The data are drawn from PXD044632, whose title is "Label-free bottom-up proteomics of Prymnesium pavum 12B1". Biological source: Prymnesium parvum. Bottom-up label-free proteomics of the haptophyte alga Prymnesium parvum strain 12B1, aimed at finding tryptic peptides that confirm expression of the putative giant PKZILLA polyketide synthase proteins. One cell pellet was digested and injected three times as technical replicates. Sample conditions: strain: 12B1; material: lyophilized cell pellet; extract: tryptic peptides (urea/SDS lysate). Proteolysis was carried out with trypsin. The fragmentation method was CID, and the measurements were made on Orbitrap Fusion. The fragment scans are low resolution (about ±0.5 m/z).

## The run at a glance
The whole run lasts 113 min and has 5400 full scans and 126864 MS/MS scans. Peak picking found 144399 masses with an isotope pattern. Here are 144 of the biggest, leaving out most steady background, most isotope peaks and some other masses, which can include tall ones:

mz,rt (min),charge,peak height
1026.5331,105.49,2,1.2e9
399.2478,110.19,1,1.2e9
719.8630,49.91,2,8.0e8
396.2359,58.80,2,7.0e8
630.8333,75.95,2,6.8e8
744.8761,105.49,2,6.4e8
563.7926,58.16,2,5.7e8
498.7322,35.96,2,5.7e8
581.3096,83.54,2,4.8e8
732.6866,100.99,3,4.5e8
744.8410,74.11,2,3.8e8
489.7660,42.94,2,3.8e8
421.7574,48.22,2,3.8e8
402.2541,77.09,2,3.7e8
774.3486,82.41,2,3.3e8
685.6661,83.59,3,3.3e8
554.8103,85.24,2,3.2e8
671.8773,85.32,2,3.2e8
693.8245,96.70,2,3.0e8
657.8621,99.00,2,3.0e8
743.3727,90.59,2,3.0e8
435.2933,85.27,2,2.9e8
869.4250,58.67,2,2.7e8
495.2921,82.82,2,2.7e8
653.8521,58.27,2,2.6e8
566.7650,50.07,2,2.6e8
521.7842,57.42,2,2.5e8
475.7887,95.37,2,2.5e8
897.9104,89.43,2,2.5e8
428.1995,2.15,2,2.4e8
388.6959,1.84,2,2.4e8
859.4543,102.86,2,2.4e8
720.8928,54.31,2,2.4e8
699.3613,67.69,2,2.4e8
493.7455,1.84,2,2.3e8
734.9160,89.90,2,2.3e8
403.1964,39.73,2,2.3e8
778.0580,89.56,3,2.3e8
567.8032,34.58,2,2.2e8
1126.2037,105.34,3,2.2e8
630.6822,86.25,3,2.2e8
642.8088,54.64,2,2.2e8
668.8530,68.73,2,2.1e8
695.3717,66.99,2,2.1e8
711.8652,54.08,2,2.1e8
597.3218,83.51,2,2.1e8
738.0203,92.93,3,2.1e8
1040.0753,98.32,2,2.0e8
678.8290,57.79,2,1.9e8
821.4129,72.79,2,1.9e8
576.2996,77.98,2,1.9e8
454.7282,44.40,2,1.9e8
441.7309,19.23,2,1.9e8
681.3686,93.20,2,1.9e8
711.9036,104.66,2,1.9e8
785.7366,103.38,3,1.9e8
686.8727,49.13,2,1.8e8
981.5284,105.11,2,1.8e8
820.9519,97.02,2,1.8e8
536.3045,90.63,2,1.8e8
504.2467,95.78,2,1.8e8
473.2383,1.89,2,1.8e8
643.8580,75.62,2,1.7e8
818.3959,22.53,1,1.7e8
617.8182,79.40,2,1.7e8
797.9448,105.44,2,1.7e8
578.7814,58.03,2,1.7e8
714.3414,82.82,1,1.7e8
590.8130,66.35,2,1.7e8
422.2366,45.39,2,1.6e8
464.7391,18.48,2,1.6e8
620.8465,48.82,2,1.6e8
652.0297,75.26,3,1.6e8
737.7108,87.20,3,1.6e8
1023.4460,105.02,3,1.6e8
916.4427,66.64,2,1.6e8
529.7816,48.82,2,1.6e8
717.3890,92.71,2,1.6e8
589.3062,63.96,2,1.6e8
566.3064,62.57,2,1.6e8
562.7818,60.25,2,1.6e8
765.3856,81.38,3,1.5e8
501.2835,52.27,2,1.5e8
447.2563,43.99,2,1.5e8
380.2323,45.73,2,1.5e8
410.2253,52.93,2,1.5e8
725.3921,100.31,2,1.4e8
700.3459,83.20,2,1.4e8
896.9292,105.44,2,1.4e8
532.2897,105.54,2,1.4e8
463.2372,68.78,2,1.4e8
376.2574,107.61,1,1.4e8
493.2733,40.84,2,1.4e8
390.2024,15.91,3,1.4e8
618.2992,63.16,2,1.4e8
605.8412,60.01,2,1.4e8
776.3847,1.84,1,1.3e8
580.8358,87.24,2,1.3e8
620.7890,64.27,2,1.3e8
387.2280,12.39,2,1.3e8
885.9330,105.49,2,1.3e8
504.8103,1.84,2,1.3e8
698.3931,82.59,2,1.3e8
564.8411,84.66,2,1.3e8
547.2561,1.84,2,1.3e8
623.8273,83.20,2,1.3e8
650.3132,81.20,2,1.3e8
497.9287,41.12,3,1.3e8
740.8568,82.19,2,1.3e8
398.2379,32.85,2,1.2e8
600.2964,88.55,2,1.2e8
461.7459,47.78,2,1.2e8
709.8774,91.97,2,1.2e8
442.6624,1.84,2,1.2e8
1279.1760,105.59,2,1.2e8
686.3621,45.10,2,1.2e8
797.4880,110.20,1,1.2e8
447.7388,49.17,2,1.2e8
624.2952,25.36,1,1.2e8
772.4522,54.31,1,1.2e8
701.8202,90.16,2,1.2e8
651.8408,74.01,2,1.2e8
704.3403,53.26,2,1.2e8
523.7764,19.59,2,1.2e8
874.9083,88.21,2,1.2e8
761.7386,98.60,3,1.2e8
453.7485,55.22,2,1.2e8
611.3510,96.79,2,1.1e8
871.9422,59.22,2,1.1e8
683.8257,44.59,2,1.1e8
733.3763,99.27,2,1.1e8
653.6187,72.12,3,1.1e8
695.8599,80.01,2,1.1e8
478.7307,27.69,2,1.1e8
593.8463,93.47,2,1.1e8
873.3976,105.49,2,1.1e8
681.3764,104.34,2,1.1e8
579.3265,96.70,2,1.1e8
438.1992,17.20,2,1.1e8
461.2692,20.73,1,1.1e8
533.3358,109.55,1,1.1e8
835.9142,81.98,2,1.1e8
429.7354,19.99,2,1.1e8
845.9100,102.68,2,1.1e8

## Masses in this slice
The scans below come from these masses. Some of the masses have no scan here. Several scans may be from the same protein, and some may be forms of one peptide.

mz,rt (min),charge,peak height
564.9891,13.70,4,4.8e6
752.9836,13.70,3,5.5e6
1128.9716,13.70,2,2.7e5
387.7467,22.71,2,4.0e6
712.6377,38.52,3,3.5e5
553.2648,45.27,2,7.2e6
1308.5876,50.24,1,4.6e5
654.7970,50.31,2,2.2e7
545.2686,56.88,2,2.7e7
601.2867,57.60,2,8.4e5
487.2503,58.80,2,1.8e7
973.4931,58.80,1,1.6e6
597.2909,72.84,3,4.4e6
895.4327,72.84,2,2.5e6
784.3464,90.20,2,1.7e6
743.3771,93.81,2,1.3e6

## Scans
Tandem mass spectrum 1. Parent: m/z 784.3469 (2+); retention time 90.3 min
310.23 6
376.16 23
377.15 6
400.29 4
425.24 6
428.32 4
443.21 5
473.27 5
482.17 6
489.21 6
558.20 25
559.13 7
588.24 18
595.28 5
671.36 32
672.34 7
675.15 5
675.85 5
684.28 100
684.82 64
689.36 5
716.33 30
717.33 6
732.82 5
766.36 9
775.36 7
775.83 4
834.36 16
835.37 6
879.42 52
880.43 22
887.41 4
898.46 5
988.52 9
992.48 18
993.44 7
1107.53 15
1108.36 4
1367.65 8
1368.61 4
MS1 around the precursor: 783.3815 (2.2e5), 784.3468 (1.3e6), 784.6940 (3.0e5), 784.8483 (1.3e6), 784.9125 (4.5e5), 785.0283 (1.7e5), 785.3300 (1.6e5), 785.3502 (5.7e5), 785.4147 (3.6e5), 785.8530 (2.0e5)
Ion assignments: y2 +YK 310.23, y3 +Y 473.27, y4 +D 588.24, y5 +Q 716.33, y6 +Y 879.42, y7 +L 992.48, y8 +D 1107.53, y10 +PY 1367.65, y10++ 684.28, b6 689.36, b4-H2O 443.21, b5-H2O 558.20, b6-H2O 671.36, b7-H2O 834.36, precursor-H2O++ 775.36, b5-H2O isotope 559.13, y5 isotope 717.33, b7-H2O isotope 835.37, y6 isotope 880.43, y7 isotope 993.44, y8 isotope 1108.36, y10 isotope 1368.61
Matches:
1. EAPYDLYQDYYK, near certain
From: Histidine kinase/HSP90-like ATPase domain-containing protein (AB1Y20_016656, A0AB34ICA3)

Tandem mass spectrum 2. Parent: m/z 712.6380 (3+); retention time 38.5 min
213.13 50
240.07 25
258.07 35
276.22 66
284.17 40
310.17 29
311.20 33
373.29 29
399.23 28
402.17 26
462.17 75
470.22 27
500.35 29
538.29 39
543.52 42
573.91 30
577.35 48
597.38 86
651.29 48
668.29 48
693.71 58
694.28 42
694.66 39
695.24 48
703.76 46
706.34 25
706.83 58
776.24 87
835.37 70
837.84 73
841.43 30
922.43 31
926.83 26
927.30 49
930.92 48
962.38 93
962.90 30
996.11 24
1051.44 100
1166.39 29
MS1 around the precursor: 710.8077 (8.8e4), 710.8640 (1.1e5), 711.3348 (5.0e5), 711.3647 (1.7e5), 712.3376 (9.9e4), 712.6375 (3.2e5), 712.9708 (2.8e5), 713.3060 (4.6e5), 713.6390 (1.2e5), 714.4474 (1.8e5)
Ion assignments: y2 +EK 276.22, y4 +GE 462.17, y5 +D 577.35, y6 +E 706.34, y7 +E 835.37, y9 +SE 1051.44, y10 +D 1166.39, y13++ +KKE 776.24, y16++ +DAD 927.30, y17++ +A 962.38, b2 +[Formyl]-AL 213.13, b3 +A 284.17, b4 +D 399.23, b5 +A 470.22, b8 +DKK 841.43, b10++ +ED 543.52, b12++ +SE 651.29, b15++ +EED 837.84, b17++ +GE 930.92
Matches:
1. [Formyl]-ALADADKKEDSEEEDGEEK, very likely
From: Histidine kinase/HSP90-like ATPase domain-containing protein (AB1Y20_016656, A0AB34ICA3)

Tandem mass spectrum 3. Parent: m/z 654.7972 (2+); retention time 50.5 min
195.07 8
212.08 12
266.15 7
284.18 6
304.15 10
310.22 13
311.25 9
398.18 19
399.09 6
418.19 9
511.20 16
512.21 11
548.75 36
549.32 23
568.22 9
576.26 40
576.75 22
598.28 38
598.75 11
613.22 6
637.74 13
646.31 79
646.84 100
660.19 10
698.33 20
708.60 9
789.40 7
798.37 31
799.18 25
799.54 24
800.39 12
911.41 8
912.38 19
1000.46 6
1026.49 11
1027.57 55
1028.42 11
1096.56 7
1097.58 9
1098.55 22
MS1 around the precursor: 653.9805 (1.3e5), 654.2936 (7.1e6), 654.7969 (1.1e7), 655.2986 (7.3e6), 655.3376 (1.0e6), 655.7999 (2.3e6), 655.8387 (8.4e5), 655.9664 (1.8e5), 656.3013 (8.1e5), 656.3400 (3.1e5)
Ion assignments: y2 +YK 310.22, y4 +EE 568.22, y6 +TE 798.37, y7 +I 911.41, y8 +D 1026.49, y9 +A 1097.58, y9++ 549.32, b2 +NP 212.08, b4 +AD 398.18, b5 +I 511.20, b2-NH3 195.07, b3-NH3 266.15, b4 isotope 399.09
Matches:
1. NPADITEEEYK, near certain
From: Histidine kinase/HSP90-like ATPase domain-containing protein (AB1Y20_016656, A0AB34ICA3)

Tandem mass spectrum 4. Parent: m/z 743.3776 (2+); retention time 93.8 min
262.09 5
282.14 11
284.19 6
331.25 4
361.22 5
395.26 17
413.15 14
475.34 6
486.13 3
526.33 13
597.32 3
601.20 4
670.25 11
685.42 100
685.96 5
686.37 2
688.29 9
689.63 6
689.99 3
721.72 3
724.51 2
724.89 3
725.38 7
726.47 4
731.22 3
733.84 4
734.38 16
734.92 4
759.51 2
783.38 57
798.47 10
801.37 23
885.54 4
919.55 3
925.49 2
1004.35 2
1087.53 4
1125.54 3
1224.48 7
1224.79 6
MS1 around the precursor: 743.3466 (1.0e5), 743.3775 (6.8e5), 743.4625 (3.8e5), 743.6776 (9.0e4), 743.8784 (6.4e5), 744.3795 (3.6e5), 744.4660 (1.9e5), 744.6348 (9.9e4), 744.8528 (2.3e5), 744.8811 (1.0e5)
Ion assignments: y2 +SR 262.09, y3 +V 361.22, y4 +N 475.34, y6 +PL 685.42, y7 +L 798.47, y8 +S 885.54, y10 +SD 1087.53, b3 +[Formyl]-GVV 284.19, b5 +DS 486.13, b6 +D 601.20, b7 +S 688.29, b8 +L 801.37, b11 +PLN 1125.54, b12 +V 1224.48, b7-H2O 670.25, b8-H2O 783.38, precursor-H2O++ 734.38
Matches:
1. [Formyl]-GVVDSDSLPLNVSR, very likely
From: Histidine kinase/HSP90-like ATPase domain-containing protein (AB1Y20_016656, A0AB34ICA3)

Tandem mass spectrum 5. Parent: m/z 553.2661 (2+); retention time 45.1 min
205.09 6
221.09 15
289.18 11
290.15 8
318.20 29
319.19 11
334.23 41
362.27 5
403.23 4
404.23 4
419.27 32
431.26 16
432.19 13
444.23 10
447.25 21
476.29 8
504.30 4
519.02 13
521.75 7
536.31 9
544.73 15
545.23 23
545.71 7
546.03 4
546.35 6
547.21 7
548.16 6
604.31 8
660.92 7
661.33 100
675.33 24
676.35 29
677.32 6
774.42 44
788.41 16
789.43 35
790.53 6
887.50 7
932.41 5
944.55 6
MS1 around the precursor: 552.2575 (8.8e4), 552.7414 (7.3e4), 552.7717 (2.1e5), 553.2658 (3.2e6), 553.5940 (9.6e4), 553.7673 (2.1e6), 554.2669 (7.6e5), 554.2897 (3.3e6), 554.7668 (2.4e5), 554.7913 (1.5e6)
Ion assignments: y2 +NR 289.18, y7 788.41, b2 +M[Oxidation]G 205.09, b3 +L 318.20, a4 403.23, a8 789.43, y4 or b4 431.26, y6 or b6 675.33, precursor-NH3++ 545.23
Matches:
1. M[Oxidation]GLIEDAANR, near certain
From: Histidine kinase/HSP90-like ATPase domain-containing protein (AB1Y20_016656, A0AB34ICA3)

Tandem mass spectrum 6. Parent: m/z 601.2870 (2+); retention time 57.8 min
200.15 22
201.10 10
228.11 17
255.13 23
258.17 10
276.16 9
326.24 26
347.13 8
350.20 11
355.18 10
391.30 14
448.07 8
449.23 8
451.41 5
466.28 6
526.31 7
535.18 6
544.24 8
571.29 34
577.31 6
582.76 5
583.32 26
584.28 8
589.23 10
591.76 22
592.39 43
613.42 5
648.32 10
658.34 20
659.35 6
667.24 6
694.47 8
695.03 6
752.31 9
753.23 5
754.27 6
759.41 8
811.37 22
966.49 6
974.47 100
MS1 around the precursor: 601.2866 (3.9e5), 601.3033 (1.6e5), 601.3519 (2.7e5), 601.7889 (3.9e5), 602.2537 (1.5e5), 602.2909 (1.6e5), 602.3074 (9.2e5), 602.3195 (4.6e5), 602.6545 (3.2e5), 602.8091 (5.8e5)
Ion assignments: y4 448.07, y5 +S 535.18, y6 +I 648.32, y8 +YY 974.47, y9++ +I 544.24, b2 +NI 228.11, b5 +YYI 667.24, b6 +S 754.27, a2 200.15, a4 526.31, y3 or b3 391.30, y7 or b7 811.37, precursor-H2O++ 592.39
Matches:
1. NIYYISGEDK, near certain
From: Histidine kinase/HSP90-like ATPase domain-containing protein (AB1Y20_016656, A0AB34ICA3)

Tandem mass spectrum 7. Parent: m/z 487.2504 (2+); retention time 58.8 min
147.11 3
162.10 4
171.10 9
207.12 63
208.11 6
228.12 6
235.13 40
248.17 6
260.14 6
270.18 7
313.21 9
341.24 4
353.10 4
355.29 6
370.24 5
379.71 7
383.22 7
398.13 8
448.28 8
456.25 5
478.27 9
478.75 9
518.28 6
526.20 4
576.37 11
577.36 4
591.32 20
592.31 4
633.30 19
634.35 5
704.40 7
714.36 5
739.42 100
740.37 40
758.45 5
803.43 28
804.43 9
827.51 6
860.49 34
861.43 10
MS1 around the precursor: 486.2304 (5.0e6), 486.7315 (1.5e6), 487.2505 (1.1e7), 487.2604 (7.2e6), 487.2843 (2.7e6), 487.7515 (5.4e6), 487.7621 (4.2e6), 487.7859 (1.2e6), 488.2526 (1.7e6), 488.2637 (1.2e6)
Ion assignments: y1 +K 147.11, y2 +T 248.17, y4 +SL 448.28, y5 +Q 576.37, y6 +Y 739.42, b2 +SF 235.13, b3 +Y 398.13, b4 +Q 526.20, b7 +SLT 827.51, a2 207.12, precursor-H2O++ 478.27, y5 isotope 577.36, y6 isotope 740.37
Matches:
1. SFYQSLTK, near certain
From: Histidine kinase/HSP90-like ATPase domain-containing protein (AB1Y20_016656, A0AB34ICA3)

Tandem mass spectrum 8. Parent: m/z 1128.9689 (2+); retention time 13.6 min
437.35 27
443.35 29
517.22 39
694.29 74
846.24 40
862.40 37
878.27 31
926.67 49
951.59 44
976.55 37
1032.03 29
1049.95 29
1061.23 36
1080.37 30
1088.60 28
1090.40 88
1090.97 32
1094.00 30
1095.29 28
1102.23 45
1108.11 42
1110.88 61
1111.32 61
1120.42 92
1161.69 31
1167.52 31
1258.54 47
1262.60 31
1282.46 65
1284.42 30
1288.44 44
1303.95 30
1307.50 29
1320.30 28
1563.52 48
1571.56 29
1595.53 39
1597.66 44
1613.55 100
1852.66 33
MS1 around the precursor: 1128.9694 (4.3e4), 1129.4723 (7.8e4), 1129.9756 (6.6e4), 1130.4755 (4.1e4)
Ion assignments: y6 694.29, y8 +EK 951.59, y9 +E 1080.37, y10 +S 1167.52, y11 +D 1282.46, y14 +SDE 1613.55, y18++ 1049.95, b8 846.24, b10 +ED 1090.40, b14 1563.52, b12-H2O 1288.44
Matches:
1. SAEVEKSDEDSEEKSDEESK, very likely
From: Histidine kinase/HSP90-like ATPase domain-containing protein (AB1Y20_016656, A0AB34ICA3)

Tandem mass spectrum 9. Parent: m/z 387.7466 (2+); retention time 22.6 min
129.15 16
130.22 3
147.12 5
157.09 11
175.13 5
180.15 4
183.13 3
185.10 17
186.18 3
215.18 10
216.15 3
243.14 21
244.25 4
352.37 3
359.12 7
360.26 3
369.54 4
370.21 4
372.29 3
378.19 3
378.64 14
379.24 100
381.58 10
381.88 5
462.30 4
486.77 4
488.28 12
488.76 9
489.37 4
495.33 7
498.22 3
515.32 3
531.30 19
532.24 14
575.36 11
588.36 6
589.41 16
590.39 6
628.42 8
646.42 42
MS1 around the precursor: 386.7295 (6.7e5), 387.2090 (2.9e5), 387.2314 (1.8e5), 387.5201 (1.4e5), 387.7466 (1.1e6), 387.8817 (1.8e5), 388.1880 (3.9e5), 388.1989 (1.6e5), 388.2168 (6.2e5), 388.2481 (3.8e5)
Ion assignments: y1 +K 147.12, y4 +AMI 462.30, y5 +L 575.36, y6 +A 646.42, b5 515.32, b6 +I 628.42, y1-H2O 129.15, y2-NH3 243.14, b2-NH3 183.13, b5-NH3 498.22, precursor-H2O++ 378.64
Matches:
1. KALAMIK, near certain
From: Histidine kinase/HSP90-like ATPase domain-containing protein (AB1Y20_016656, A0AB34ICA3)

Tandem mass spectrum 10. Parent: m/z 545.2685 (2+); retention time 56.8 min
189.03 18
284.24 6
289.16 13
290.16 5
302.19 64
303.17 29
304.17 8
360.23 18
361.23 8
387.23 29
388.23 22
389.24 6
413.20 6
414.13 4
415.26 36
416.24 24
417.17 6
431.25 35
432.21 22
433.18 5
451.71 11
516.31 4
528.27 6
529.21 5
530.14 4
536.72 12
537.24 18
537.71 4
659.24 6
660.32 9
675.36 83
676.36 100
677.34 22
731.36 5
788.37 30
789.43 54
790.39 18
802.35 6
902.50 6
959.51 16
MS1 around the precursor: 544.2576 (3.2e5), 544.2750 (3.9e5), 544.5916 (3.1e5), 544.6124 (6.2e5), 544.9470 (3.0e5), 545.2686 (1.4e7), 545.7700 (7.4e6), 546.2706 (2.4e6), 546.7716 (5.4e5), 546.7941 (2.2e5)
Relative to scan 5, the neutral mass is about 16.00 Da lighter. Recurring here: that scan's y2 and y7. Moved by the same mass: that scan's b2 to 189.03, b3 to 302.19.
Ion assignments: y2 +NR 289.16, y3 +A 360.23, y4 +A 431.25, y6 +ED 675.36, y7 +I 788.37, y8++ +L 451.71, b2 +MG 189.03, b3 +L 302.19, b4 +I 415.26, b6 +ED 659.24, y4-H2O 413.20, y5-H2O 528.27, b3-H2O 284.24, a4 387.23, a5 516.31, precursor-NH3++ 537.24
Matches:
1. MGLIEDAANR, near certain
From: Histidine kinase/HSP90-like ATPase domain-containing protein (AB1Y20_016656, A0AB34ICA3)

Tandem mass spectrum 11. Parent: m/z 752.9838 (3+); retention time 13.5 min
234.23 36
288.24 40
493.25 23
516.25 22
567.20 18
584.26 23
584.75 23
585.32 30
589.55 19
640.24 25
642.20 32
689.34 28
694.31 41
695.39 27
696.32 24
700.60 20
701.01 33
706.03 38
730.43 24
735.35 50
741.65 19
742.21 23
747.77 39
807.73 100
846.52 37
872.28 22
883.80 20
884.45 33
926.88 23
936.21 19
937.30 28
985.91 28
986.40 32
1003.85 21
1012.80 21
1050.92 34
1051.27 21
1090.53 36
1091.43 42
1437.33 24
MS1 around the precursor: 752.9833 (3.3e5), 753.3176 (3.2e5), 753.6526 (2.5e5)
The same neutral mass as scan 8, in a different charge state and at about the same time. Recurring here: that scan's b8, b10 and y6.
Ion assignments: y2 +SK 234.23, y6 694.31, y10++ 584.26, y11++ +D 642.20, y14++ +SDE 807.73, y16++ +EK 936.21, y17++ +V 985.91, y18+++ +E 700.60, b3 +SAE 288.24, b5 +VE 516.25, b8 +KSD 846.52, b10 +ED 1090.53, b16++ 883.80, b18++ +EE 1012.80, y16-H2O++ 926.88, b11++ or b16+++ 589.55
Matches:
1. SAEVEKSDEDSEEKSDEESK, near certain
From: Histidine kinase/HSP90-like ATPase domain-containing protein (AB1Y20_016656, A0AB34ICA3)

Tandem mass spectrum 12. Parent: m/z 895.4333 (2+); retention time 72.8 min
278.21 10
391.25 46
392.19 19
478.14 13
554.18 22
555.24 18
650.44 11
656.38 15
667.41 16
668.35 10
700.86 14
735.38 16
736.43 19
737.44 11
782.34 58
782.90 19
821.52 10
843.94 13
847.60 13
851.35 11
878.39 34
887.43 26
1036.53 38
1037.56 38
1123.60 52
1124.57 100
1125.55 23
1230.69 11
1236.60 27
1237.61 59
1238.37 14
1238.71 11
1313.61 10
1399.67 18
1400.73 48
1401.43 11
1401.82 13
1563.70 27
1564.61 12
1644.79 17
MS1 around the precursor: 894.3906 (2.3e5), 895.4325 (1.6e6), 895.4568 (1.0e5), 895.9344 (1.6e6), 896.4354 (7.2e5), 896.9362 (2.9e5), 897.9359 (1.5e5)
Compared with scan 6, this peptide measures about 588.29 Da heavier. Shared peaks include that scan's b5. Shifted by that mass: that scan's y4 to 1036.53 (y9 here), y5 to 1123.60 (y10 here), y6 to 1236.60 (y11 here).
Ion assignments: y2 +MK 278.21, y4 +SL 478.14, y6 +KE 735.38, y9 +GED 1036.53, y10 +S 1123.60, y11 +I 1236.60, y13++ +YY 782.34, b4 554.18, b5 +I 667.41, b5-NH3 650.44, b6-H2O 736.43, y3 or b3 391.25, y12 or b12 1399.67
Matches:
1. NIYYISGEDKESLMK, near certain
From: Histidine kinase/HSP90-like ATPase domain-containing protein (AB1Y20_016656, A0AB34ICA3)

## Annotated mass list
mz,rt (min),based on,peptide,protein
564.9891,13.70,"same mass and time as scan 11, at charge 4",SAEVEKSDEDSEEKSDEESK,Histidine kinase/HSP90-like ATPase domain-containing protein (A0AB34ICA3)
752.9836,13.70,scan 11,SAEVEKSDEDSEEKSDEESK,Histidine kinase/HSP90-like ATPase domain-containing protein (A0AB34ICA3)
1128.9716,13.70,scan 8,SAEVEKSDEDSEEKSDEESK,Histidine kinase/HSP90-like ATPase domain-containing protein (A0AB34ICA3)
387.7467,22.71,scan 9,KALAMIK,Histidine kinase/HSP90-like ATPase domain-containing protein (A0AB34ICA3)
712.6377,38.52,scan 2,[Formyl]-ALADADKKEDSEEEDGEEK,Histidine kinase/HSP90-like ATPase domain-containing protein (A0AB34ICA3)
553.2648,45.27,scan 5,M[Oxidation]GLIEDAANR,Histidine kinase/HSP90-like ATPase domain-containing protein (A0AB34ICA3)
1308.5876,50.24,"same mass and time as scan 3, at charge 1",NPADITEEEYK,Histidine kinase/HSP90-like ATPase domain-containing protein (A0AB34ICA3)
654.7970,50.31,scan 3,NPADITEEEYK,Histidine kinase/HSP90-like ATPase domain-containing protein (A0AB34ICA3)
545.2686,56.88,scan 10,MGLIEDAANR,Histidine kinase/HSP90-like ATPase domain-containing protein (A0AB34ICA3)
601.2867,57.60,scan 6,NIYYISGEDK,Histidine kinase/HSP90-like ATPase domain-containing protein (A0AB34ICA3)
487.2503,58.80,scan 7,SFYQSLTK,Histidine kinase/HSP90-like ATPase domain-containing protein (A0AB34ICA3)
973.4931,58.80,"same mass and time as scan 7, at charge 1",SFYQSLTK,Histidine kinase/HSP90-like ATPase domain-containing protein (A0AB34ICA3)
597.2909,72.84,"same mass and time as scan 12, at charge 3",NIYYISGEDKESLMK,Histidine kinase/HSP90-like ATPase domain-containing protein (A0AB34ICA3)
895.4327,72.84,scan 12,NIYYISGEDKESLMK,Histidine kinase/HSP90-like ATPase domain-containing protein (A0AB34ICA3)
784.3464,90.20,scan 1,EAPYDLYQDYYK,Histidine kinase/HSP90-like ATPase domain-containing protein (A0AB34ICA3)
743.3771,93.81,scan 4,[Formyl]-GVVDSDSLPLNVSR,Histidine kinase/HSP90-like ATPase domain-containing protein (A0AB34ICA3)

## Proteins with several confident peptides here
- Scans 1, 2, 3, 4, 5, 6, 7, 8, 9, 10, 11 and 12: 10 peptides of Histidine kinase/HSP90-like ATPase domain-containing protein (AB1Y20_016656, A0AB34ICA3). These scans cover residues 323-341, 369-380, 411-424, 443-488, 502-511 and 545-559 of its 789 residues.